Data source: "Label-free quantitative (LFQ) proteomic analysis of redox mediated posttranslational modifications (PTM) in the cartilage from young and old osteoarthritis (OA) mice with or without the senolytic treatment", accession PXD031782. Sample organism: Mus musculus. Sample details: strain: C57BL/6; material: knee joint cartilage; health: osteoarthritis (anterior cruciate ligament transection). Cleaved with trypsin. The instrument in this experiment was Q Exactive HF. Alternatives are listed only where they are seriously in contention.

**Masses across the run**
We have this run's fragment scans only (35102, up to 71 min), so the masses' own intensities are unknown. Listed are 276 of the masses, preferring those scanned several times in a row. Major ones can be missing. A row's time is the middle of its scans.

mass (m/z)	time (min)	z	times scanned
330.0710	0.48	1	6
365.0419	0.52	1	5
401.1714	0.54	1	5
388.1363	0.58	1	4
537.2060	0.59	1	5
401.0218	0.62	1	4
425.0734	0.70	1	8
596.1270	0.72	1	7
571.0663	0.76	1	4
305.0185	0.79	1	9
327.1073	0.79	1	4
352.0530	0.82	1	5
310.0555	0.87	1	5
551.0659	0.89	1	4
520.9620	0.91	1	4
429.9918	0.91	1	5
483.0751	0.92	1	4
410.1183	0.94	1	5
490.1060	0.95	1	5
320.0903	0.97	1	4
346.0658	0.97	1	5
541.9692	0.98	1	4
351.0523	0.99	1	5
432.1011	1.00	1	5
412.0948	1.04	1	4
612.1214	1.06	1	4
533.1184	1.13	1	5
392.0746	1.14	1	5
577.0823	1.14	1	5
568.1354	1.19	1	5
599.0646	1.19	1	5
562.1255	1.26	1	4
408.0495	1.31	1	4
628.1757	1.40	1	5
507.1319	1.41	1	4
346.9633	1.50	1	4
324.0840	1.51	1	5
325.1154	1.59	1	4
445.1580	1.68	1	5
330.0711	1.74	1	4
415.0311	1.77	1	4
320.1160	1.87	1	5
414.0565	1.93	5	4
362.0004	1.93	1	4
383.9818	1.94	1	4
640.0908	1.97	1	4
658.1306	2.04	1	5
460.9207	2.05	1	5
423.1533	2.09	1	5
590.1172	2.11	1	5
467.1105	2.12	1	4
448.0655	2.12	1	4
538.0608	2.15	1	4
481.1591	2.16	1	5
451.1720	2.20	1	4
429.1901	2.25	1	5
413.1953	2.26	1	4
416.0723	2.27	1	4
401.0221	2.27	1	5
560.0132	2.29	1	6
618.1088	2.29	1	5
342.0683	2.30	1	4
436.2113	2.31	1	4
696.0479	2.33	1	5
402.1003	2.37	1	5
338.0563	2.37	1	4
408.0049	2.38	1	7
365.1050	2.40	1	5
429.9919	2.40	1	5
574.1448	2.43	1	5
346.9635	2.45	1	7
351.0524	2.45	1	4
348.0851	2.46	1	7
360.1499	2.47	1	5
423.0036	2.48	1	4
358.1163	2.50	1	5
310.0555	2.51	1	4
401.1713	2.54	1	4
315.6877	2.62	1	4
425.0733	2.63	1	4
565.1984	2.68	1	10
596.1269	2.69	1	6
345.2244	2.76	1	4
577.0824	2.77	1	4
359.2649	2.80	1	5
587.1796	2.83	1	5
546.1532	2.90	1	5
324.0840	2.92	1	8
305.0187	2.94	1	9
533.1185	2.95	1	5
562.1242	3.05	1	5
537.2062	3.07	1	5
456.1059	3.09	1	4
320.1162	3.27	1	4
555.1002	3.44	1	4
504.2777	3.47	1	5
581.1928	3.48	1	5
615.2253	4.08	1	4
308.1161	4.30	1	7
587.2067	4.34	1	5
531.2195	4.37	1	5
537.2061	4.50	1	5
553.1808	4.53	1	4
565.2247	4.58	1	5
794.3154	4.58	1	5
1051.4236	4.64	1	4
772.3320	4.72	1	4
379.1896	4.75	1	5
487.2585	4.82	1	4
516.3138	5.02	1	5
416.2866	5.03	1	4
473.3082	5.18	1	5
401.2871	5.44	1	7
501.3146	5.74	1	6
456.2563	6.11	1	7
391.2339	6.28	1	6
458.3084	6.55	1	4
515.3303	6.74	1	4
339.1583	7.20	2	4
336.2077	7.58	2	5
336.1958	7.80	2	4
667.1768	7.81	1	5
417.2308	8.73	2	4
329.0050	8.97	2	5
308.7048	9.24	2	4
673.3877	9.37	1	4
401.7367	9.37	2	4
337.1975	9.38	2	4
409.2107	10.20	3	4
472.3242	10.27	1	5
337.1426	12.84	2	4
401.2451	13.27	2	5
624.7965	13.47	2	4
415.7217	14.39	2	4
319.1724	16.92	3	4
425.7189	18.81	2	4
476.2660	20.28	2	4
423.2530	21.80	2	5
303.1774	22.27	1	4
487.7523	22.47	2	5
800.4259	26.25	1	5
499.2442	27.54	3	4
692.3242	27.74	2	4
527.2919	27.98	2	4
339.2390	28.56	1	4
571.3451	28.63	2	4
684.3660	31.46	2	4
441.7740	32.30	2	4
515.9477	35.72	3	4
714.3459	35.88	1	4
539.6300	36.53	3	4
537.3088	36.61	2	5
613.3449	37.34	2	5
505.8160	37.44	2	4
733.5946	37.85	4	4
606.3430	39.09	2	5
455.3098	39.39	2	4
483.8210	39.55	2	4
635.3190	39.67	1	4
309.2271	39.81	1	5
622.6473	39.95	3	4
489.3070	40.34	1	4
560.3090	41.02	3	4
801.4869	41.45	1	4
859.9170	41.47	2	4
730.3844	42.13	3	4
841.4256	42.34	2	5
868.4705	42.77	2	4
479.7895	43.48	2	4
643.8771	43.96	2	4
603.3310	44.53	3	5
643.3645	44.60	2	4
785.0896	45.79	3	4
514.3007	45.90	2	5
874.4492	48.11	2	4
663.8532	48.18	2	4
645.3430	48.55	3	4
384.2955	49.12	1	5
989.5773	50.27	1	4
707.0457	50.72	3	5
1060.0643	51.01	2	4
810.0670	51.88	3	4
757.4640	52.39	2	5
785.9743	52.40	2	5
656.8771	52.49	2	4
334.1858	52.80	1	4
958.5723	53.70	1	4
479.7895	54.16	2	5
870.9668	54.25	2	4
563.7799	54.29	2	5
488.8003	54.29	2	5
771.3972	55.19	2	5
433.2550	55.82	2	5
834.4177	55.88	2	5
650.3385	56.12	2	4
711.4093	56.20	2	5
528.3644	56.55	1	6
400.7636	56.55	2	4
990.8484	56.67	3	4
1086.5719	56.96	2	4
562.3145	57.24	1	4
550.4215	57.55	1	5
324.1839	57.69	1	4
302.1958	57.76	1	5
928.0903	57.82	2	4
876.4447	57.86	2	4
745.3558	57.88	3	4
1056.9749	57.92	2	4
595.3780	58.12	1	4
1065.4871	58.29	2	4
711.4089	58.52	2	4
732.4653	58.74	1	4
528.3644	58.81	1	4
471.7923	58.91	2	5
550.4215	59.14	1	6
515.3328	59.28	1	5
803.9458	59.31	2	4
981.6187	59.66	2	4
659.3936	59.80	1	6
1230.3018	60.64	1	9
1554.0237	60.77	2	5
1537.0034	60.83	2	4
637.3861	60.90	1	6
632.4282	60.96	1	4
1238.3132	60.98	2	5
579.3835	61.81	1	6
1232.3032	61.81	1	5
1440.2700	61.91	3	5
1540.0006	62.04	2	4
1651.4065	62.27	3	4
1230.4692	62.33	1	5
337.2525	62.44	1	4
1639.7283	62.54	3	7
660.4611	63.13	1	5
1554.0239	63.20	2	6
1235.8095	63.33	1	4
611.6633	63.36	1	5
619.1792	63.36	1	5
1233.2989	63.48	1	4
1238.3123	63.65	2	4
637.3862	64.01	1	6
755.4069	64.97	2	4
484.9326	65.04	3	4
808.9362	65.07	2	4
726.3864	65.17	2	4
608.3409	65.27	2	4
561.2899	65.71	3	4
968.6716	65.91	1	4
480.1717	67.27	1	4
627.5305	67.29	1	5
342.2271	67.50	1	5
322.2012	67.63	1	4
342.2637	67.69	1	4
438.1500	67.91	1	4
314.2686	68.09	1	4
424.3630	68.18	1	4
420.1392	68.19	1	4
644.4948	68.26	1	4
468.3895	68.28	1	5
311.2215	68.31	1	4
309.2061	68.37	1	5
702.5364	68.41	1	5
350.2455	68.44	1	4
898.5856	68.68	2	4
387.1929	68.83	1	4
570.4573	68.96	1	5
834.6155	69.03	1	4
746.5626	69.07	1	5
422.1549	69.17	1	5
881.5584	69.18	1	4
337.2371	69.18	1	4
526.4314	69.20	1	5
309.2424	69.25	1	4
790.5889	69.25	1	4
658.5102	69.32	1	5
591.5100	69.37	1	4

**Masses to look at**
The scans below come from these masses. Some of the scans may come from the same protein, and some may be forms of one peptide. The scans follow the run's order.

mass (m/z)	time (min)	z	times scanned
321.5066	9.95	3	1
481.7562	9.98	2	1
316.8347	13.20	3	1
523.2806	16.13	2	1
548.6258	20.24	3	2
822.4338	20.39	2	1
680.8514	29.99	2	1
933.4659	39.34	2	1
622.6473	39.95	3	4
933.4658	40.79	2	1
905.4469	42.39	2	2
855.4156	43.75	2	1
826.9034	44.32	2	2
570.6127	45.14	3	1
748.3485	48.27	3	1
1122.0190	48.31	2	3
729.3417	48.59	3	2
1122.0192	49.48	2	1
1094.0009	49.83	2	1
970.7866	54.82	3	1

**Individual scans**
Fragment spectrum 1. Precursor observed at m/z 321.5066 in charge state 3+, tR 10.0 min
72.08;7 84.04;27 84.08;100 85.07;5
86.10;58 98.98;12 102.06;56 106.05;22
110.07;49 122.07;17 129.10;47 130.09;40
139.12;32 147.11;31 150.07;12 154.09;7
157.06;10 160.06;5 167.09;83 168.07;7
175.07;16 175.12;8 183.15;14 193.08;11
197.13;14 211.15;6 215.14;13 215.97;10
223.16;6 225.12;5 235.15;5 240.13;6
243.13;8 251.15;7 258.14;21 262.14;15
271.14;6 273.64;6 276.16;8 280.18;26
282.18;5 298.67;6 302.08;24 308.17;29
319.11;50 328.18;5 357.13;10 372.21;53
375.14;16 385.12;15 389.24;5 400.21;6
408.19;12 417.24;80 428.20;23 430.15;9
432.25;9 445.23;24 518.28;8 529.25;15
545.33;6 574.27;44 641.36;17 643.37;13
Assignments:
147.11,y1 +K
276.16,y2 +E
389.24,y3 +L
518.28,y4 +E
328.18,y5++ +H
308.17,b2 +[Carbamidomethyl]-HI
445.23,b3 +H
574.27,b4 +E
129.10,y1-H2O
130.09,y1-NH3
258.14,y2-H2O
372.21,y3-NH3
167.09,a1
280.18,a2
417.24,a3
215.14,int EL-CO
223.16,int IH-CO
225.12,int EL-H2O
243.13,int EL
251.15,int IH
84.04,imm. E-H2O
84.08,imm. K-NH3
86.10,imm. L/I
102.06,imm. E
110.07,imm. H
Suggested sequence: [Carbamidomethyl]-HIHELEK [very low, 35%]; H[Carbamidomethyl]IHELEK [very low, 30%]; HIH[Carbamidomethyl]ELEK [very low, 5%]; something unlisted [very low, 30%]
From: Myosin-4 (Myh4, Q5SX39) (or a close relative), if the peptide is right

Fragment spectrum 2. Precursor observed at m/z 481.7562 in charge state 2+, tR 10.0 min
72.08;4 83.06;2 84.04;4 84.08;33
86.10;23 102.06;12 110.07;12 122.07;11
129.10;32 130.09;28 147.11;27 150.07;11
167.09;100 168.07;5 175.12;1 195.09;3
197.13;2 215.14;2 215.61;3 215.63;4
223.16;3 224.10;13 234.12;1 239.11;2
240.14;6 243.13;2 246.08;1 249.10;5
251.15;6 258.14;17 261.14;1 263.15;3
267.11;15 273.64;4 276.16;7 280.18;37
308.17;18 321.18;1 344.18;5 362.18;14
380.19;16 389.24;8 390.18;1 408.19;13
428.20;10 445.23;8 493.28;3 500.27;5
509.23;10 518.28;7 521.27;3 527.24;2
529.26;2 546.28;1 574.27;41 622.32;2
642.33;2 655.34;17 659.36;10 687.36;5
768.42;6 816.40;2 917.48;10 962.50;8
Assignments:
147.11,y1 +K
276.16,y2 +E
389.24,y3 +L
518.28,y4 +E
655.34,y5 +H
768.42,y6 +I
195.09,b1 +[Carbamidomethyl]-H
308.17,b2 +I
445.23,b3 +H
574.27,b4 +E
687.36,b5 +L
344.18,b5++
816.40,b6 +E
129.10,y1-H2O
130.09,y1-NH3
258.14,y2-H2O
500.27,y4-H2O
167.09,a1
280.18,a2
546.28,a4
659.36,a5
962.50,p
215.14,int EL-CO
223.16,int IH-CO
239.11,int HE-CO
243.13,int EL
249.10,int HE-H2O
251.15,int IH
267.11,int HE
362.18,int IHE-H2O
380.19,int IHE
493.28,int IHEL
509.23,int HELE
84.04,imm. E-H2O
84.08,imm. K-NH3
86.10,imm. L/I
102.06,imm. E
110.07,imm. H
Suggested sequence: [Carbamidomethyl]-HIHELEK [medium, 75%]; H[Carbamidomethyl]IHELEK [very low, 15%]
From: Myosin-4 (Myh4, Q5SX39) (or a close relative)

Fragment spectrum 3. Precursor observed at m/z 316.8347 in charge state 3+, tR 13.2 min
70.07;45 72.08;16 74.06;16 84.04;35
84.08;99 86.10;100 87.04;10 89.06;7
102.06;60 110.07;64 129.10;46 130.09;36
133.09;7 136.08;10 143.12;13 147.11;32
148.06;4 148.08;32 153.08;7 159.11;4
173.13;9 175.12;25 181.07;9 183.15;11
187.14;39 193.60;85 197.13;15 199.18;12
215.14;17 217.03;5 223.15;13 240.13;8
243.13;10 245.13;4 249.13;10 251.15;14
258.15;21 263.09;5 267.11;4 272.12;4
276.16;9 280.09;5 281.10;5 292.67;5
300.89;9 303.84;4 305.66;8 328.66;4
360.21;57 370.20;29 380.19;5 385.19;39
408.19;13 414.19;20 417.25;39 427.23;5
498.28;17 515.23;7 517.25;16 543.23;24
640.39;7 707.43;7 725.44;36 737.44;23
Assignments: none made
Suggested sequence: no reliable match

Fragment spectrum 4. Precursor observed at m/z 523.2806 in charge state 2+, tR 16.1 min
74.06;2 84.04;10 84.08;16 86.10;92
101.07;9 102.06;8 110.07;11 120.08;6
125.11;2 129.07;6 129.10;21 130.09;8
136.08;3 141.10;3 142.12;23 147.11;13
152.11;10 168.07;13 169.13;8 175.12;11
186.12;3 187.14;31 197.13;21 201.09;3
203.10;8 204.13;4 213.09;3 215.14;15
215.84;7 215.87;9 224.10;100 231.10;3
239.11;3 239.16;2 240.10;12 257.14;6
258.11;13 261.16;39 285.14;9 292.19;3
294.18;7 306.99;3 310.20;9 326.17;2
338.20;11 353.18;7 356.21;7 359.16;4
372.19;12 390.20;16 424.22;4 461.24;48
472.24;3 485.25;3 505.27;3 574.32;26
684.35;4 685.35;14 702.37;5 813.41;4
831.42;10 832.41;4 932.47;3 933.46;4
Assignments:
147.11,y1 +K
204.13,y2 +G
261.16,y3 +G
390.20,y4 +E
461.24,y5 +A
574.32,y6 +I
702.37,y7 +Q
831.42,y8 +E
932.47,y9 +T
215.14,b2 +LT
472.24,b4 +EQ
129.10,y1-H2O
130.09,y1-NH3
186.12,y2-H2O
372.19,y4-H2O
685.35,y7-NH3
813.41,y8-H2O
197.13,b2-H2O
326.17,b3-H2O
187.14,a2
201.09,int AE
203.10,int TE-CO
213.09,int TE-H2O
231.10,int TE
240.10,int EQ-H2O
258.11,int EQ
359.16,int TEQ
74.06,imm. T
84.04,imm. E-H2O
84.08,imm. K-NH3
86.10,imm. L/I
101.07,imm. Q
102.06,imm. E
Suggested sequence: LTEQIAEGGK [high, 99%]
From: Myosin-4 (Myh4, Q5SX39) (or a close relative)

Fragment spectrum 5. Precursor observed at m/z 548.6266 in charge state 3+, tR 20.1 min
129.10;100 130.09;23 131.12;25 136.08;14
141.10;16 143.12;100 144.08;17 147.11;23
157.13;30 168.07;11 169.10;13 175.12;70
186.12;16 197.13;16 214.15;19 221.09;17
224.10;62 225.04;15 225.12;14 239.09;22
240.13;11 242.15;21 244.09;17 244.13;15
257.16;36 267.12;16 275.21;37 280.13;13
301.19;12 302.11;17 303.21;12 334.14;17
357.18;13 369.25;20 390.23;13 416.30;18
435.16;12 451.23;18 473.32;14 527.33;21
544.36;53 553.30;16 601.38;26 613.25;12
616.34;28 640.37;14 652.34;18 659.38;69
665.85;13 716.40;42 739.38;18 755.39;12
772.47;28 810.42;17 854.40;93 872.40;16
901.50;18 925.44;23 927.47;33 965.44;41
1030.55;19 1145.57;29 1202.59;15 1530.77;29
Assignments:
175.12,y1 +R
303.21,y2 +K
416.30,y3 +L
544.36,y4 +Q
659.38,y5 +D
772.47,y6 +I
901.50,y7 +E
1030.55,y8 +E
1145.57,y9 +D
242.15,b2 +[Carbamidomethyl]-IA
872.40,b7
527.33,y4-NH3
854.40,b7-H2O
143.12,a1
214.15,a2
357.18,int IDQ
Suggested sequence: [Carbamidomethyl]-IAEKDEEIDQLKR [medium, 70%]; something unlisted [very low, 30%]
From: Myosin-4 (Myh4, Q5SX39) (or a close relative), if the peptide is right

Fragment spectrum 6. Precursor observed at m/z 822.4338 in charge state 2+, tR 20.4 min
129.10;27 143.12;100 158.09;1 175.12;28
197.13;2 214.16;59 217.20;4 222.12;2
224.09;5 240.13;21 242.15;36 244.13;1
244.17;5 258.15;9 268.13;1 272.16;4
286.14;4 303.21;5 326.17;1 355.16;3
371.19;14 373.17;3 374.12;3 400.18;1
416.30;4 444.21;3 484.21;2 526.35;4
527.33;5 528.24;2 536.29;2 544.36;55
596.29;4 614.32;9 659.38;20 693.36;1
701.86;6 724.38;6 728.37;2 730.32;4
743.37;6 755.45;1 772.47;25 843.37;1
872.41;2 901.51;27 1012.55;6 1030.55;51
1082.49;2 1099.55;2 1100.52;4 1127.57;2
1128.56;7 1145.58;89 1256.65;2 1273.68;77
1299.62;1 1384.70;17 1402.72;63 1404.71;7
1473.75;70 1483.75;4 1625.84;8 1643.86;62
Assignments:
175.12,y1 +R
303.21,y2 +K
416.30,y3 +L
544.36,y4 +Q
659.38,y5 +D
772.47,y6 +I
901.51,y7 +E
1030.55,y8 +E
1145.58,y9 +D
1273.68,y10 +K
1402.72,y11 +E
701.86,y11++
1473.75,y12 +A
242.15,b2 +[Carbamidomethyl]-IA
371.19,b3 +E
614.32,b5 +KD
872.41,b7 +EE
1100.52,b9 +ID
158.09,y1-NH3
526.35,y4-H2O
527.33,y4-NH3
755.45,y6-NH3
1012.55,y8-H2O
1127.57,y9-H2O
1128.56,y9-NH3
1256.65,y10-NH3
1384.70,y11-H2O
693.36,y11-NH3++
728.37,y12-H2O++
1082.49,b9-H2O
143.12,a1
214.16,a2
1643.86,p
240.13,int EK-H2O
244.13,int KD
258.15,int EK
355.16,int EKD-H2O
373.17,int EKD
374.12,int DEE
444.21,int AEKD
Suggested sequence: [Carbamidomethyl]-IAEKDEEIDQLKR [fairly high, 90%]
From: Myosin-4 (Myh4, Q5SX39) (or a close relative)

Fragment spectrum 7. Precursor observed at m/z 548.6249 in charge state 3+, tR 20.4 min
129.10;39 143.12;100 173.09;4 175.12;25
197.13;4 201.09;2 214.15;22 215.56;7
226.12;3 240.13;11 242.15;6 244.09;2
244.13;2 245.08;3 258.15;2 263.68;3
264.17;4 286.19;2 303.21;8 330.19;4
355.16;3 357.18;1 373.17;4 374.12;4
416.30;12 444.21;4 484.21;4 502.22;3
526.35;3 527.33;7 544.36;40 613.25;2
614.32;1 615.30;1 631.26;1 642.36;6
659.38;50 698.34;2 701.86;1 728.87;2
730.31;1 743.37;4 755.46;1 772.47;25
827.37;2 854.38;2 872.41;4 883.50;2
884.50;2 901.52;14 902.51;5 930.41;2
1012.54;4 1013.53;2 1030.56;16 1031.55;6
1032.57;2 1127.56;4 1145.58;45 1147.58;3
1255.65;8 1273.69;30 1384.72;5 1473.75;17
The same neutral mass as scan 6, in a different charge state and at about the same time. Shared peaks include that scan's y5, y6, y7, y8, y9, y10, y11++ and y12.
Assignments:
175.12,y1 +R
303.21,y2 +K
416.30,y3 +L
544.36,y4 +Q
659.38,y5 +D
330.19,y5++
772.47,y6 +I
901.52,y7 +E
1030.56,y8 +E
1145.58,y9 +D
1273.69,y10 +K
701.86,y11++ +E
1473.75,y12 +A
242.15,b2 +[Carbamidomethyl]-IA
614.32,b5 +EKD
743.37,b6 +E
872.41,b7 +E
286.19,y2-NH3
526.35,y4-H2O
527.33,y4-NH3
264.17,y4-NH3++
642.36,y5-NH3
883.50,y7-H2O
884.50,y7-NH3
1012.54,y8-H2O
1013.53,y8-NH3
1127.56,y9-H2O
1255.65,y10-H2O
1384.72,y11-H2O
728.87,y12-NH3++
854.38,b7-H2O
143.12,a1
214.15,a2
173.09,int AE-CO
201.09,int AE
240.13,int EK-H2O
244.09,int DQ
244.13,int KD
245.08,int DE
258.15,int EK
355.16,int EKD-H2O
357.18,int IDQ
373.17,int EKD
374.12,int DEE
444.21,int AEKD
502.22,int EKDE
Suggested sequence: [Carbamidomethyl]-IAEKDEEIDQLKR [fairly high, 90%]
From: Myosin-4 (Myh4, Q5SX39) (or a close relative)

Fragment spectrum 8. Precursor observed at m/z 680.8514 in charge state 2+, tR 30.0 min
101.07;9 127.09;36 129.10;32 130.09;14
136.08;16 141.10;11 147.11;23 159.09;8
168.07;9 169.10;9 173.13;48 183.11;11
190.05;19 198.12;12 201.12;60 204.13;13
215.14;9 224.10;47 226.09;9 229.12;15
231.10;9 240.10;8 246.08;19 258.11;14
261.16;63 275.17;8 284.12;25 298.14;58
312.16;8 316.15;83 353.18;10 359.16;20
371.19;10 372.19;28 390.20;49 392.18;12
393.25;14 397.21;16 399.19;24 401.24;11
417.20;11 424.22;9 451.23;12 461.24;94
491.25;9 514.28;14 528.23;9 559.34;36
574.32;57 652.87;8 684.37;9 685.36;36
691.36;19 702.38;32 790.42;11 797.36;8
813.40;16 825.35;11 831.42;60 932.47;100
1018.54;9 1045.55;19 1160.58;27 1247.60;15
Against scan 4, the neutral mass is about 315.14 Da heavier. Recurring here: that scan's y2, y3, y4, y5, y6, y7, y8 and y9.
Assignments:
147.11,y1 +K
204.13,y2 +G
261.16,y3 +G
390.20,y4 +E
461.24,y5 +A
574.32,y6 +I
702.38,y7 +Q
831.42,y8 +E
932.47,y9 +T
1045.55,y10 +L
1160.58,y11 +D
1247.60,y12 +S
201.12,b2 +IS
316.15,b3 +D
129.10,y1-H2O
130.09,y1-NH3
372.19,y4-H2O
684.37,y7-H2O
685.36,y7-NH3
813.40,y8-H2O
183.11,b2-H2O
298.14,b3-H2O
173.13,a2
215.14,int LT
229.12,int DL
231.10,int TE
240.10,int EQ-H2O
258.11,int EQ
353.18,int EQI-H2O
359.16,int TEQ
371.19,int EQI
417.20,int SDLT
101.07,imm. Q
Suggested sequence: ISDLTEQIAEGGK [high, 99%]
From: Myosin-4 (Myh4, Q5SX39) (or a close relative)

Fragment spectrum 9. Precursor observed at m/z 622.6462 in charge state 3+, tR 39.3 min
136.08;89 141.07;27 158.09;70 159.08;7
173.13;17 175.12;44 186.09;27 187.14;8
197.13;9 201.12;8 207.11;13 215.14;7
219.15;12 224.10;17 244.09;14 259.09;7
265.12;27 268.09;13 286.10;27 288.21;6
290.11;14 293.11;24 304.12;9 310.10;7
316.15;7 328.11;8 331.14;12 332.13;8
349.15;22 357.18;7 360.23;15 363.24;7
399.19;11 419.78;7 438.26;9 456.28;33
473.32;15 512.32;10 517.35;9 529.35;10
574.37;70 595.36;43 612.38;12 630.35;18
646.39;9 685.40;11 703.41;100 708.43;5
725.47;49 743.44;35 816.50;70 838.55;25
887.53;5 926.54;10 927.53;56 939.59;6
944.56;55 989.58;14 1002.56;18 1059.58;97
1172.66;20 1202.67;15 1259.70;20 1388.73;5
Assignments:
175.12,y1 +R
360.23,y2 +K[Carbamidomethyl]
473.32,y3 +L
574.37,y4 +T
703.41,y5 +E
816.50,y6 +L
944.56,y7 +Q
1059.58,y8 +D
1172.66,y9 +L
1259.70,y10 +S
630.35,y10++
1388.73,y11 +E
186.09,b2 +NA
349.15,b3 +Y
685.40,y5-H2O
926.54,y7-H2O
927.53,y7-NH3
331.14,b3-H2O
332.13,b3-NH3
158.09,a2
173.13,int SL-CO
187.14,int TL-CO
197.13,int TL-H2O
201.12,int SL
215.14,int TL
259.09,int EE
265.12,int YE-CO
293.11,int YE
316.15,int SLD
357.18,int LDQ
136.08,imm. Y
Suggested sequence: NAYEESLDQLETLK[Carbamidomethyl]R [fairly high, 90%]
From: Myosin-4 (Myh4, Q5SX39) (or a close relative)

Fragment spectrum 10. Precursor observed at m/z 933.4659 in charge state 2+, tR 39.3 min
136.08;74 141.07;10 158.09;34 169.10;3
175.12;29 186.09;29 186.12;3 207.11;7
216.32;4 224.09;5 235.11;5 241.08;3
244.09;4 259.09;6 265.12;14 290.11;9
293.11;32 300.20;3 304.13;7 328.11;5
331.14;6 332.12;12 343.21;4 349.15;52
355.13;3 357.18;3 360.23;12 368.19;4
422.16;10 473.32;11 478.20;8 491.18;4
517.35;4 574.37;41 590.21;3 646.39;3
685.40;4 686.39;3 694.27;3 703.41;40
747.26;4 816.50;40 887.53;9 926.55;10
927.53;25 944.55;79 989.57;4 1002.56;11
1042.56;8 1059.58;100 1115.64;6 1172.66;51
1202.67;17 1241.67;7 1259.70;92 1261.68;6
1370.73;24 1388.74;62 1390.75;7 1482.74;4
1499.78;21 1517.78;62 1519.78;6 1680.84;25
Same neutral mass as scan 9, in a different charge state and at about the same time. Recurring here: that scan's y4, y5, y6, y7, y8, y9, y10 and y11.
Assignments:
175.12,y1 +R
360.23,y2 +K[Carbamidomethyl]
473.32,y3 +L
574.37,y4 +T
703.41,y5 +E
816.50,y6 +L
944.55,y7 +Q
1059.58,y8 +D
1172.66,y9 +L
1259.70,y10 +S
1388.74,y11 +E
1517.78,y12 +E
1680.84,y13 +Y
186.09,b2 +NA
349.15,b3 +Y
478.20,b4 +E
694.27,b6 +ES
343.21,y2-NH3
685.40,y5-H2O
686.39,y5-NH3
926.55,y7-H2O
927.53,y7-NH3
1042.56,y8-NH3
1370.73,y11-H2O
1499.78,y12-H2O
331.14,b3-H2O
332.12,b3-NH3
590.21,b5-NH3
158.09,a2
207.11,int AY-CO
235.11,int AY
241.08,int EE-H2O
244.09,int DQ
259.09,int EE
265.12,int YE-CO
293.11,int YE
357.18,int LDQ
422.16,int YEE
136.08,imm. Y
Suggested sequence: NAYEESLDQLETLK[Carbamidomethyl]R [fairly high, 90%]
From: Myosin-4 (Myh4, Q5SX39) (or a close relative)

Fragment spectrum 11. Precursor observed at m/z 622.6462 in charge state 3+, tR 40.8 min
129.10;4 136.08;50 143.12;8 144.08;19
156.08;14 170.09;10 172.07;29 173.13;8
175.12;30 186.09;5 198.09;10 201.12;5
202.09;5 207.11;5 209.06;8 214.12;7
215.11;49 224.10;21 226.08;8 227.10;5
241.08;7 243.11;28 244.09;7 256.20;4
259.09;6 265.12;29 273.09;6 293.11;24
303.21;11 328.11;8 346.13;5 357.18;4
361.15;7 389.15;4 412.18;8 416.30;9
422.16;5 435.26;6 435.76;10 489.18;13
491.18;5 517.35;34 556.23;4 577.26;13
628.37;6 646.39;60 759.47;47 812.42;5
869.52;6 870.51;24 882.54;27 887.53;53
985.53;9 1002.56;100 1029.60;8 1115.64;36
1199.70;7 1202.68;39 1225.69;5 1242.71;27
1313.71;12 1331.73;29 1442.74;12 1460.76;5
Assignments:
175.12,y1 +R
303.21,y2 +K
416.30,y3 +L
517.35,y4 +T
646.39,y5 +E
759.47,y6 +L
887.53,y7 +Q
1002.56,y8 +D
1115.64,y9 +L
1202.68,y10 +S
1331.73,y11 +E
1460.76,y12 +E
812.42,y13++ +Y
172.07,b1 +[Carbamidomethyl]-N
243.11,b2 +A
628.37,y5-H2O
869.52,y7-H2O
870.51,y7-NH3
435.26,y7-H2O++
435.76,y7-NH3++
985.53,y8-NH3
1313.71,y11-H2O
1442.74,y12-H2O
226.08,b2-NH3
389.15,b3-NH3
144.08,a1
215.11,a2
173.13,int SL-CO
201.12,int SL
241.08,int EE-H2O
244.09,int DQ
259.09,int EE
265.12,int YE-CO
293.11,int YE
328.11,int EES-H2O
346.13,int EES
357.18,int LDQ
422.16,int YEE
136.08,imm. Y
Suggested sequence: [Carbamidomethyl]-NAYEESLDQLETLKR [fairly high, 90%]
From: Myosin-4 (Myh4, Q5SX39) (or a close relative)

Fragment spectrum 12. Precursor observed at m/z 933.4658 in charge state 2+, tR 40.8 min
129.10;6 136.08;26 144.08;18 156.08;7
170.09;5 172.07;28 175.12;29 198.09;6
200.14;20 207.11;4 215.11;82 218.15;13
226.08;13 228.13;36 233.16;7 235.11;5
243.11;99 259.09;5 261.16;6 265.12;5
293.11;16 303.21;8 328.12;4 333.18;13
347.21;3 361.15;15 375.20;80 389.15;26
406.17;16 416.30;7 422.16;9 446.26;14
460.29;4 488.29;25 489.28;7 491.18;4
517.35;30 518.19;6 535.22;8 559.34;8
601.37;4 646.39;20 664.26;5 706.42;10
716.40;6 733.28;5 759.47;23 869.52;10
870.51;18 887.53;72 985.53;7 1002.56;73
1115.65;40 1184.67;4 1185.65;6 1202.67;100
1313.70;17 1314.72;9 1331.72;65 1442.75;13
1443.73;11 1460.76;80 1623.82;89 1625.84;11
The same neutral mass as scan 11, at another charge and at about the same time. Shared peaks include scan 11's y5, y6, y7, y8, y9, y10, y11 and y12.
Assignments:
175.12,y1 +R
303.21,y2 +K
416.30,y3 +L
517.35,y4 +T
646.39,y5 +E
759.47,y6 +L
887.53,y7 +Q
1002.56,y8 +D
1115.65,y9 +L
1202.67,y10 +S
1331.72,y11 +E
1460.76,y12 +E
1623.82,y13 +Y
172.07,b1 +[Carbamidomethyl]-N
243.11,b2 +A
406.17,b3 +Y
535.22,b4 +E
664.26,b5 +E
869.52,y7-H2O
870.51,y7-NH3
985.53,y8-NH3
1184.67,y10-H2O
1185.65,y10-NH3
1313.70,y11-H2O
1442.75,y12-H2O
1443.73,y12-NH3
226.08,b2-NH3
389.15,b3-NH3
518.19,b4-NH3
733.28,b6-H2O
144.08,a1
215.11,a2
207.11,int AY-CO
235.11,int AY
259.09,int EE
265.12,int YE-CO
293.11,int YE
422.16,int YEE
136.08,imm. Y
Suggested sequence: [Carbamidomethyl]-NAYEESLDQLETLKR [fairly high, 85%]; something unlisted [very low, 15%]
From: Myosin-4 (Myh4, Q5SX39) (or a close relative)

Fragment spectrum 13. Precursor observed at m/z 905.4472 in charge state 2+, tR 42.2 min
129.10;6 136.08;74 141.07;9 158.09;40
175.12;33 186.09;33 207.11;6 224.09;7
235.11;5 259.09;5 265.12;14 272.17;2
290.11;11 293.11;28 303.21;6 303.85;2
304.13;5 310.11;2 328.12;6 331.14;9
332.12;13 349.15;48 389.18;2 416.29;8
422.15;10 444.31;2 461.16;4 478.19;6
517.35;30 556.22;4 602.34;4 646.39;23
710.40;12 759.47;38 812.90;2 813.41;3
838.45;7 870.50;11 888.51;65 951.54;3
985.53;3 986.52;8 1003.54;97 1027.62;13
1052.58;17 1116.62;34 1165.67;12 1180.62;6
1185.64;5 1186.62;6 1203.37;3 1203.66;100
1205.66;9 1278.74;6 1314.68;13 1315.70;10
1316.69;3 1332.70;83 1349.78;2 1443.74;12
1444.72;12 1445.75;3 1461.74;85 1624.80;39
Relative to scan 9, the neutral mass is about 56.04 Da lighter. The peaks in common include that scan's b2, b3 and y1. Moved by the same mass, divided by the ion's charge: that scan's y7 to 888.51, y8 to 1003.54, y9 to 1116.62, y10 to 1203.66, y10++ to 602.34.
Assignments:
175.12,y1 +R
303.21,y2 +K
416.29,y3 +L
517.35,y4 +T
646.39,y5 +E
759.47,y6 +L
888.51,y7 +Q[Deamidated]
1003.54,y8 +D
1116.62,y9 +L
1203.66,y10 +S
602.34,y10++
1332.70,y11 +E
1461.74,y12 +E
1624.80,y13 +Y
186.09,b2 +NA
349.15,b3 +Y
478.19,b4 +E
870.50,y7-H2O
985.53,y8-H2O
986.52,y8-NH3
1185.64,y10-H2O
1186.62,y10-NH3
1314.68,y11-H2O
1443.74,y12-H2O
1444.72,y12-NH3
331.14,b3-H2O
332.12,b3-NH3
158.09,a2
207.11,int AY-CO
235.11,int AY
259.09,int EE
265.12,int YE-CO
293.11,int YE
422.15,int YEE
136.08,imm. Y
Suggested sequence: NAYEESLDQ[Deamidated]LETLKR [high, 99%]
From: Myosin-4 (Myh4, Q5SX39) (or a close relative)

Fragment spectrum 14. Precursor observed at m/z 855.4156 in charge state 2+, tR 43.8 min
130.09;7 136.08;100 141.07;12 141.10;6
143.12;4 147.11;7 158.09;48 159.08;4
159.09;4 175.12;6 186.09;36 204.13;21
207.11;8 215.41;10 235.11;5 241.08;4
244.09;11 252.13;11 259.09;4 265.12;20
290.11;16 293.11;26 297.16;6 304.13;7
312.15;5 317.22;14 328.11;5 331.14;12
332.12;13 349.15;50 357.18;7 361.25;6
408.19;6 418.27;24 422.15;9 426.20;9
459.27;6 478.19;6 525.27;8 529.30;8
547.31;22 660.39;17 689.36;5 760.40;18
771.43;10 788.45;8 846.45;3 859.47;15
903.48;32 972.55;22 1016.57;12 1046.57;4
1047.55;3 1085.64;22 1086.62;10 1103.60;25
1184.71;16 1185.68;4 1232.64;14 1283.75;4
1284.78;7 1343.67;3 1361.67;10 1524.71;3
Assignments:
147.11,y1 +K
361.25,y3 +TL
547.31,y4 +E[Carbamidomethyl]
660.39,y5 +L
788.45,y6 +Q
903.48,y7 +D
1016.57,y8 +L
1103.60,y9 +S
1232.64,y10 +E
1361.67,y11 +E
186.09,b2 +NA
349.15,b3 +Y
478.19,b4 +E
130.09,y1-NH3
529.30,y4-H2O
771.43,y6-NH3
1343.67,y11-H2O
331.14,b3-H2O
332.12,b3-NH3
158.09,a2
207.11,int AY-CO
235.11,int AY
241.08,int EE-H2O
244.09,int DQ
259.09,int EE
265.12,int YE-CO
293.11,int YE
357.18,int LDQ
422.15,int YEE
136.08,imm. Y
Suggested sequence: NAYEESLDQLE[Carbamidomethyl]TLK [very low, 30%]; NAYEESLDQLETLK[Carbamidomethyl] [very low, 20%]; something unlisted [low, 50%]
From: Myosin-4 (Myh4, Q5SX39) (or a close relative), if the peptide is right

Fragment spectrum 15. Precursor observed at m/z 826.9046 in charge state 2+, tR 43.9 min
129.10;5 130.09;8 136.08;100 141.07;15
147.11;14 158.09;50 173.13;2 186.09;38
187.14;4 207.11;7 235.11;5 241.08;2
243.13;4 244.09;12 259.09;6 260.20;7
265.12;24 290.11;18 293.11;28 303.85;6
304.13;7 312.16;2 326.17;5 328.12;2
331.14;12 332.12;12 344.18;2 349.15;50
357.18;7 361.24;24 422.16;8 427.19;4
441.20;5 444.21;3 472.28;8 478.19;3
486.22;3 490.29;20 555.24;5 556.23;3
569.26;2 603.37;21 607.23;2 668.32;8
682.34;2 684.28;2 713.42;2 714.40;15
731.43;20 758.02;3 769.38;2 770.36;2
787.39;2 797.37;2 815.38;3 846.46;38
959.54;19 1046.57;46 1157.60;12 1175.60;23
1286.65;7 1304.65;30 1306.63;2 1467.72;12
Compared with scan 9, the neutral mass is about 213.12 Da lighter. Shared peaks include that scan's b2 and b3. Shifted by that mass: that scan's y2 to 147.11 (y1 here), y3 to 260.20 (y2 here), y4 to 361.24 (y3 here), y5 to 490.29 (y4 here), y6 to 603.37 (y5 here).
Assignments:
147.11,y1 +K
260.20,y2 +L
361.24,y3 +T
490.29,y4 +E
603.37,y5 +L
731.43,y6 +Q
846.46,y7 +D
959.54,y8 +L
1046.57,y9 +S
1175.60,y10 +E
1304.65,y11 +E
1467.72,y12 +Y
186.09,b2 +NA
349.15,b3 +Y
478.19,b4 +E
607.23,b5 +E
129.10,y1-H2O
130.09,y1-NH3
472.28,y4-H2O
713.42,y6-H2O
714.40,y6-NH3
1157.60,y10-H2O
1286.65,y11-H2O
331.14,b3-H2O
332.12,b3-NH3
158.09,a2
207.11,int AY-CO
235.11,int AY
241.08,int EE-H2O
243.13,int LE
244.09,int DQ
259.09,int EE
265.12,int YE-CO
293.11,int YE
326.17,int LET-H2O
344.18,int LET
357.18,int LDQ
422.16,int YEE
444.21,int SLDQ
486.22,int DQLE
136.08,imm. Y
Suggested sequence: NAYEESLDQLETLK [high, 99%]
From: Myosin-4 (Myh4, Q5SX39) (or a close relative)

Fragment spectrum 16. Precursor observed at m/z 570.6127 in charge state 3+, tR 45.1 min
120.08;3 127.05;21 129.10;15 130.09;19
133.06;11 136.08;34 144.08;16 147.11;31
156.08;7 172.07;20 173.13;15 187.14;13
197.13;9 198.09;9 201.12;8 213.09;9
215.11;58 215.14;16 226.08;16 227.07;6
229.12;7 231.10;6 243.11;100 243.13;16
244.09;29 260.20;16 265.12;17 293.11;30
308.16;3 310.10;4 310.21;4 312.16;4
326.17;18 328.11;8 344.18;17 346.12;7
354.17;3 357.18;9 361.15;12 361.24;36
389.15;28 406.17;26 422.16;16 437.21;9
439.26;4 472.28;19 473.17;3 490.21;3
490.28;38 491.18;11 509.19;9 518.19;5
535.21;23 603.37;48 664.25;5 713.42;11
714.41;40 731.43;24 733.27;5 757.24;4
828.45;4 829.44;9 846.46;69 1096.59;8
Compared with scan 15, the neutral mass is about 57.02 Da heavier. Shared peaks include scan 15's y1, y2, y3, y4, y5, y6 and y7. Shifted by that mass: that scan's b2 to 243.11, b3 to 406.17, b4 to 535.21, b5 to 664.25.
Assignments:
147.11,y1 +K
260.20,y2 +L
361.24,y3 +T
490.28,y4 +E
603.37,y5 +L
731.43,y6 +Q
846.46,y7 +D
172.07,b1 +[Carbamidomethyl]-N
243.11,b2 +A
406.17,b3 +Y
535.21,b4 +E
664.25,b5 +E
129.10,y1-H2O
130.09,y1-NH3
472.28,y4-H2O
713.42,y6-H2O
714.41,y6-NH3
828.45,y7-H2O
226.08,b2-NH3
389.15,b3-NH3
518.19,b4-NH3
733.27,b6-H2O
144.08,a1
215.11,a2
173.13,int SL-CO
187.14,int TL-CO
197.13,int TL-H2O
201.12,int SL
213.09,int ET-H2O
215.14,int TL
229.12,int LD
231.10,int ET
243.13,int LE
244.09,int DQ
265.12,int YE-CO
293.11,int YE
326.17,int LET-H2O
328.11,int EES-H2O
344.18,int LET
346.12,int EES
357.18,int LDQ
422.16,int YEE
509.19,int YEES
136.08,imm. Y
Suggested sequence: [Carbamidomethyl]-NAYEESLDQLETLK [fairly high, 85%]; something unlisted [very low, 15%]
From: Myosin-4 (Myh4, Q5SX39) (or a close relative)

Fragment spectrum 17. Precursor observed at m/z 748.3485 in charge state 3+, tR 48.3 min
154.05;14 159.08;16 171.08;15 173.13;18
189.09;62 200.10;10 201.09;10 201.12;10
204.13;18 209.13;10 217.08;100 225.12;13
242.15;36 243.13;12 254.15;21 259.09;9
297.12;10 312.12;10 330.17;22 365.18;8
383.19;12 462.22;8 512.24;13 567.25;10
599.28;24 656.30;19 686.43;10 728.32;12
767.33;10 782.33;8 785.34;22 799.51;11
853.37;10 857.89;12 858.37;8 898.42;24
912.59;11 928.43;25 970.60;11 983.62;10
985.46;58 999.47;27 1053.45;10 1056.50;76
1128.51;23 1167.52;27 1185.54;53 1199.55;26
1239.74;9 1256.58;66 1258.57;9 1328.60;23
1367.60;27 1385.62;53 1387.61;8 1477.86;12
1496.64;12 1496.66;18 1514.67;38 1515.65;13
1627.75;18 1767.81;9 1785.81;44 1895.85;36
Assignments:
204.13,y2 +GK
462.22,y4 +EE
656.30,y5 +H[Carbamidomethyl]
785.34,y6 +E
898.42,y7 +L
985.46,y8 +S
1056.50,y9 +A
1185.54,y10 +E
1256.58,y11 +A
1385.62,y12 +E
1514.67,y13 +E
1627.75,y14 +L
857.89,y15++ +S
1785.81,y16 +A
217.08,b2 +SE
330.17,b3 +L
767.33,y6-H2O
1167.52,y10-H2O
1367.60,y12-H2O
1496.66,y13-H2O
1767.81,y16-H2O
1895.85,y17-H2O
512.24,b5-NH3
189.09,a2
159.08,int AS
173.13,int SL-CO
200.10,int QA
201.09,int EA
201.12,int SL
225.12,int EL-H2O
242.15,int LQ
243.13,int EL
259.09,int EE
Suggested sequence: SELQASLEEAEASLEH[Carbamidomethyl]EEGK [medium, 70%]; SELQASLEEAEASLE[Carbamidomethyl]HEEGK [very low, 5%]; something unlisted [very low, 25%]
From: Myosin-4 (Myh4, Q5SX39), if the peptide is right

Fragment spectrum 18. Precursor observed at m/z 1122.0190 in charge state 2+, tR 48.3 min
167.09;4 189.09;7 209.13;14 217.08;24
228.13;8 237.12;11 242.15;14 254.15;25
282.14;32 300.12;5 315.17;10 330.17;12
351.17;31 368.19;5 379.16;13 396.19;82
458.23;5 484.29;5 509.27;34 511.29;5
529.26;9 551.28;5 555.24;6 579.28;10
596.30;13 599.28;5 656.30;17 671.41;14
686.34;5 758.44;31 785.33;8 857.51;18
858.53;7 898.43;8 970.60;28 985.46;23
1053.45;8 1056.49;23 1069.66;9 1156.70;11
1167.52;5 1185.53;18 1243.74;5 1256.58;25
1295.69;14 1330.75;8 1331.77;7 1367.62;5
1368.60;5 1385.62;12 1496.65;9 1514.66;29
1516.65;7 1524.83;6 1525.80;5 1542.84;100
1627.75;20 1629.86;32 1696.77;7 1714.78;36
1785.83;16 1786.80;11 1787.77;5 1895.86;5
Assignments:
656.30,y5
785.33,y6 +E
898.43,y7 +L
985.46,y8 +S
1056.49,y9 +A
1185.53,y10 +E
1256.58,y11 +A
1385.62,y12 +E
1514.66,y13 +E
1627.75,y14 +L
1714.78,y15 +S
1785.83,y16 +A
217.08,b2 +SE
330.17,b3 +L
458.23,b4 +Q
529.26,b5 +A
315.17,y3-H2O
1167.52,y10-H2O
1367.62,y12-H2O
1368.60,y12-NH3
1496.65,y13-H2O
1696.77,y15-H2O
1895.86,y17-H2O
189.09,a2
Suggested sequence: SELQASLEEAEASLEH[Carbamidomethyl]EEGK [medium, 65%]; SELQASLEEAEASLEHE[Carbamidomethyl]EGK [very low, 5%]; something unlisted [very low, 30%]
From: Myosin-4 (Myh4, Q5SX39), if the peptide is right

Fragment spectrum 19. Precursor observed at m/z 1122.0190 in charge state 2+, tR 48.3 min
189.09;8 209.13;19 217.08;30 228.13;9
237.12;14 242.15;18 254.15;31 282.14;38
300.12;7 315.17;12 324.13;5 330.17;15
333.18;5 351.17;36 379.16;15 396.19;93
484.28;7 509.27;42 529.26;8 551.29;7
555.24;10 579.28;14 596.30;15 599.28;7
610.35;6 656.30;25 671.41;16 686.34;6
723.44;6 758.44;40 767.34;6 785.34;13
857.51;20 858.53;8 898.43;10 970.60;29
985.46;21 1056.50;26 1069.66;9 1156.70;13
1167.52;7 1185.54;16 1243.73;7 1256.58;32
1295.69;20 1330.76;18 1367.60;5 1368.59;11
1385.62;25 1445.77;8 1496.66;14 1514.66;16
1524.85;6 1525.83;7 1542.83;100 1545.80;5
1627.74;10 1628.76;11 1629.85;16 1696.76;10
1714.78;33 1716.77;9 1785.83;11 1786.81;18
Assignments:
333.18,y3 +EGK
656.30,y5 +H[Carbamidomethyl]E
785.34,y6 +E
898.43,y7 +L
985.46,y8 +S
1056.50,y9 +A
1185.54,y10 +E
1256.58,y11 +A
1385.62,y12 +E
1514.66,y13 +E
1627.74,y14 +L
1714.78,y15 +S
1785.83,y16 +A
217.08,b2 +SE
330.17,b3 +L
529.26,b5 +QA
315.17,y3-H2O
767.34,y6-H2O
1167.52,y10-H2O
1367.60,y12-H2O
1368.59,y12-NH3
1496.66,y13-H2O
1696.76,y15-H2O
189.09,a2
Suggested sequence: SELQASLEEAEASLEH[Carbamidomethyl]EEGK [medium, 65%]; SELQASLEEAEASLEHE[Carbamidomethyl]EGK [very low, 5%]; something unlisted [very low, 30%]
From: Myosin-4 (Myh4, Q5SX39), if the peptide is right

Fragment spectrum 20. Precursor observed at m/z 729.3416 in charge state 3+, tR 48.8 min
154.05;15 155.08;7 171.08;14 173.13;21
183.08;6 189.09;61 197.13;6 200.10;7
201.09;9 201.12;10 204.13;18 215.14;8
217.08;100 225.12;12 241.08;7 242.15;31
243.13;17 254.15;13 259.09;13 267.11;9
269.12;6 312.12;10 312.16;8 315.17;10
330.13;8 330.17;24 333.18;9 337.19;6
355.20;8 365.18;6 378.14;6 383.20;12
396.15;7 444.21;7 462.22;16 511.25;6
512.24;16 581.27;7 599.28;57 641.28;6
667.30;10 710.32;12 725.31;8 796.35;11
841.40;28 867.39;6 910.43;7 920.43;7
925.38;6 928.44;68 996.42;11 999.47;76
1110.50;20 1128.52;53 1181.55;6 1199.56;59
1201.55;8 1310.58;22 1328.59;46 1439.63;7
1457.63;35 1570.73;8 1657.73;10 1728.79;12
Assignments:
204.13,y2 +GK
333.18,y3 +E
462.22,y4 +E
599.28,y5 +H
841.40,y7 +LE
928.44,y8 +S
999.47,y9 +A
1128.52,y10 +E
1199.56,y11 +A
1328.59,y12 +E
1457.63,y13 +E
1570.73,y14 +L
1728.79,y16 +AS
217.08,b2 +SE
330.17,b3 +L
315.17,y3-H2O
444.21,y4-H2O
581.27,y5-H2O
710.32,y6-H2O
910.43,y8-H2O
1110.50,y10-H2O
1181.55,y11-H2O
1310.58,y12-H2O
1439.63,y13-H2O
920.43,y17-NH3++
312.16,b3-H2O
511.25,b5-H2O
512.24,b5-NH3
189.09,a2
173.13,int SL-CO
183.08,int EA-H2O
200.10,int QA
201.09,int EA
201.12,int SL
215.14,int EL-CO
225.12,int EL-H2O
241.08,int EE-H2O
242.15,int LQ
243.13,int EL
259.09,int EE
267.11,int EH
312.12,int EEA-H2O
330.13,int EEA
378.14,int EHE-H2O
396.15,int EHE
Suggested sequence: SELQASLEEAEASLEHEEGK [high, 99%]
From: Myosin-4 (Myh4, Q5SX39)

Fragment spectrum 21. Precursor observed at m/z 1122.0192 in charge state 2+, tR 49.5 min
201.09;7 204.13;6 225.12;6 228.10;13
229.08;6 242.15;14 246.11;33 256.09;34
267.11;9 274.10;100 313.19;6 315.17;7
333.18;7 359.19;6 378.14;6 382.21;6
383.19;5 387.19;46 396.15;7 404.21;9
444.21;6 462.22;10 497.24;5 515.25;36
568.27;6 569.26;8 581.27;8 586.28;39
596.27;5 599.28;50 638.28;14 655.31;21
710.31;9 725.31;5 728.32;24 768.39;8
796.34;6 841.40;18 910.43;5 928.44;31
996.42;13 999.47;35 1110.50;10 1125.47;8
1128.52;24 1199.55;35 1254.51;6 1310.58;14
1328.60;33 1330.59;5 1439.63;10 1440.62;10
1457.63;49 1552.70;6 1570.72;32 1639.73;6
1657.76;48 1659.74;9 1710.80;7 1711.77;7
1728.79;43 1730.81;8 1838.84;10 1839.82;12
Compared with scan 20, the neutral mass is about 57.02 Da heavier. Shared peaks include that scan's y8, y9, y10, y11, y12, y13, y14 and y16. Shifted by that mass: that scan's b2 to 274.10, b3 to 387.19.
Assignments:
204.13,y2 +GK
333.18,y3 +E
462.22,y4 +E
599.28,y5 +H
728.32,y6 +E
841.40,y7 +L
928.44,y8 +S
999.47,y9 +A
1128.52,y10 +E
1199.55,y11 +A
1328.60,y12 +E
1457.63,y13 +E
1570.72,y14 +L
1657.76,y15 +S
1728.79,y16 +A
274.10,b2 +[Carbamidomethyl]-SE
387.19,b3 +L
515.25,b4 +Q
586.28,b5 +A
315.17,y3-H2O
444.21,y4-H2O
581.27,y5-H2O
710.31,y6-H2O
910.43,y8-H2O
1110.50,y10-H2O
1310.58,y12-H2O
1439.63,y13-H2O
1440.62,y13-NH3
1552.70,y14-H2O
1639.73,y15-H2O
1711.77,y16-NH3
1838.84,y17-H2O
1839.82,y17-NH3
256.09,b2-H2O
497.24,b4-H2O
568.27,b5-H2O
569.26,b5-NH3
655.31,b6-H2O
768.39,b7-H2O
246.11,a2
359.19,a3
201.09,int EA
242.15,int LQ
267.11,int EH
313.19,int LQA
378.14,int EHE-H2O
396.15,int EHE
Suggested sequence: [Carbamidomethyl]-SELQASLEEAEASLEHEEGK [medium, 75%]; something unlisted [very low, 25%]
From: Myosin-4 (Myh4, Q5SX39), if the peptide is right

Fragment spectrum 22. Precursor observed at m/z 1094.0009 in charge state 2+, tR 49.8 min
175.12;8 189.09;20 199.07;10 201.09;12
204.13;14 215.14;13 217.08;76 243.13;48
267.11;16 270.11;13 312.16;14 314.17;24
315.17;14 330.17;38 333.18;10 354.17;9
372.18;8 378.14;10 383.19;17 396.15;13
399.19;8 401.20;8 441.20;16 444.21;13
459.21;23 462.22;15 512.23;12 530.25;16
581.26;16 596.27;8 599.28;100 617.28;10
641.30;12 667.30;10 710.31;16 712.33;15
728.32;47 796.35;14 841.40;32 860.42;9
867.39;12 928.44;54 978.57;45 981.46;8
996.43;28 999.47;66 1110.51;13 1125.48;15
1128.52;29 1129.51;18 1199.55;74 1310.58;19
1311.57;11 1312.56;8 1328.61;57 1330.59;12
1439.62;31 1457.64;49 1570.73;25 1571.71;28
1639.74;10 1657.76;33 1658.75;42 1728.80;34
Compared with scan 20, the neutral mass is about 0.98 Da heavier. Recurring here: scan 20's y8, y9, y10, y11, y12, y13, y14 and y16.
Assignments:
204.13,y2 +GK
333.18,y3 +E
462.22,y4 +E
599.28,y5 +H
728.32,y6 +E
841.40,y7 +L
928.44,y8 +S
999.47,y9 +A
1128.52,y10 +E
1199.55,y11 +A
1328.61,y12 +E
1457.64,y13 +E
1570.73,y14 +L
1657.76,y15 +S
1728.80,y16 +A
217.08,b2 +SE
330.17,b3 +L
459.21,b4 +Q[Deamidated]
530.25,b5 +A
617.28,b6 +S
315.17,y3-H2O
444.21,y4-H2O
581.26,y5-H2O
710.31,y6-H2O
981.46,y9-H2O
1110.51,y10-H2O
1310.58,y12-H2O
1311.57,y12-NH3
1439.62,y13-H2O
1639.74,y15-H2O
199.07,b2-H2O
312.16,b3-H2O
441.20,b4-H2O
512.23,b5-H2O
1571.71,b15-NH3
189.09,a2
201.09,int Q[Deamidated]A
215.14,int EL-CO
243.13,int EL
267.11,int EH
314.17,int LQ[Deamidated]A
354.17,int ELQ[Deamidated]-H2O
372.18,int ELQ[Deamidated]
378.14,int EHE-H2O
396.15,int EHE
401.20,int LQ[Deamidated]AS
1658.75,y15 M+1
Suggested sequence: SELQ[Deamidated]ASLEEAEASLEHEEGK [high, 99%]
From: Myosin-4 (Myh4, Q5SX39)

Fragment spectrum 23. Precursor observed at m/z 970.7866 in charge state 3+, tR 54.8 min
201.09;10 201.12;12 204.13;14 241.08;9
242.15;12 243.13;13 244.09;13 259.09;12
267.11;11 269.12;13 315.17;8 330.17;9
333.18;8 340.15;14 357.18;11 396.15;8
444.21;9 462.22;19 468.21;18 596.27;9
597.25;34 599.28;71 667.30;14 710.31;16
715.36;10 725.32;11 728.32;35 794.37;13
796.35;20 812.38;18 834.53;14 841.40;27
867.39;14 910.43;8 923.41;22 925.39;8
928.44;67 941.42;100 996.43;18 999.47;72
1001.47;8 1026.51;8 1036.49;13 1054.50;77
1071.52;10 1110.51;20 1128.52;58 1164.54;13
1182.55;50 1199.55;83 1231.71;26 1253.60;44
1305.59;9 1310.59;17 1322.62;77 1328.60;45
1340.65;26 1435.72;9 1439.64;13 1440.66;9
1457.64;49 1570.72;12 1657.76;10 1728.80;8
Compared with scan 20, the neutral mass is about 724.34 Da heavier. The peaks in common include scan 20's y8, y9, y10, y11, y12, y13, y14 and y16. Moved by the same mass: scan 20's b2 to 941.42 (b8 here), b3 to 1054.50 (b9 here).
Assignments:
204.13,y2 +GK
333.18,y3 +E
462.22,y4 +E
599.28,y5 +H
728.32,y6 +E
841.40,y7 +L
928.44,y8 +S
999.47,y9 +A
1128.52,y10 +E
1199.55,y11 +A
1328.60,y12 +E
1457.64,y13 +E
1570.72,y14 +L
1657.76,y15 +S
1728.80,y16 +A
340.15,b3 +[Gln->pyro-Glu]-QID
468.21,b4 +Q
597.25,b5 +E
812.38,b7 +KS
941.42,b8 +E
1054.50,b9 +L
1182.55,b10 +Q
1253.60,b11 +A
315.17,y3-H2O
444.21,y4-H2O
710.31,y6-H2O
910.43,y8-H2O
1110.51,y10-H2O
1310.59,y12-H2O
1439.64,y13-H2O
794.37,b7-H2O
923.41,b8-H2O
1036.49,b9-H2O
1322.62,b12-H2O
1435.72,b13-H2O
1026.51,a9
201.09,int EA
201.12,int SL
241.08,int EE-H2O
242.15,int LQ
243.13,int EL
244.09,int DQ
259.09,int EE
267.11,int EH
330.17,int SEL
357.18,int IDQ
Suggested sequence: [Gln->pyro-Glu]-QIDQEKSELQASLEEAEASLEHEEGK [high, 99%]
From: Myosin-4 (Myh4, Q5SX39)

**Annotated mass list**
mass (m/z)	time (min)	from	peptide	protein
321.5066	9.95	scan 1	[Carbamidomethyl]-HIHELEK (only a guess)	Myh4 (or a close relative), if the peptide is right
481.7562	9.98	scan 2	[Carbamidomethyl]-HIHELEK (site uncertain)	Myh4 (or a close relative)
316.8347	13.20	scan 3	no label	-
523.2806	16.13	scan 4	LTEQIAEGGK	Myh4 (or a close relative)
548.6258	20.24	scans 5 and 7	[Carbamidomethyl]-IAEKDEEIDQLKR	Myh4 (or a close relative)
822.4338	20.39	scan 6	[Carbamidomethyl]-IAEKDEEIDQLKR	Myh4 (or a close relative)
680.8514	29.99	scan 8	ISDLTEQIAEGGK	Myh4 (or a close relative)
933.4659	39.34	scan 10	NAYEESLDQLETLK[Carbamidomethyl]R	Myh4 (or a close relative)
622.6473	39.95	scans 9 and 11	NAYEESLDQLETLK[Carbamidomethyl]R	Myh4 (or a close relative)
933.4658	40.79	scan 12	[Carbamidomethyl]-NAYEESLDQLETLKR	Myh4 (or a close relative)
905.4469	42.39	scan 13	NAYEESLDQ[Deamidated]LETLKR	Myh4 (or a close relative)
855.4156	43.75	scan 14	NAYEESLDQLE[Carbamidomethyl]TLK (only a guess)	Myh4 (or a close relative), if the peptide is right
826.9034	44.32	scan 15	NAYEESLDQLETLK	Myh4 (or a close relative)
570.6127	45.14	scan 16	[Carbamidomethyl]-NAYEESLDQLETLK	Myh4 (or a close relative)
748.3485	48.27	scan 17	SELQASLEEAEASLEH[Carbamidomethyl]EEGK (uncertain)	Myh4, if the peptide is right
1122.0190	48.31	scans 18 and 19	SELQASLEEAEASLEH[Carbamidomethyl]EEGK (uncertain)	Myh4, if the peptide is right
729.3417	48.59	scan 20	SELQASLEEAEASLEHEEGK	Myh4
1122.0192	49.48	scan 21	[Carbamidomethyl]-SELQASLEEAEASLEHEEGK (uncertain)	Myh4, if the peptide is right
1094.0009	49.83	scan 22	SELQ[Deamidated]ASLEEAEASLEHEEGK	Myh4
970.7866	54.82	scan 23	[Gln->pyro-Glu]-QIDQEKSELQASLEEAEASLEHEEGK	Myh4

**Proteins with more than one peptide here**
- Scans 2, 4, 6, 7, 8, 9, 10, 11, 12, 13, 15, 16, 20, 22 and 23: 8 peptides of Myosin-4 (Myh4, Q5SX39). These scans cover residues 1490-1504, 1513-1532, 1536-1561 and 1580-1592 of its 1939 residues. 6 of the peptides could also come from a close relative. Scans 1, 5, 14, 17, 18, 19 and 21 may belong here too.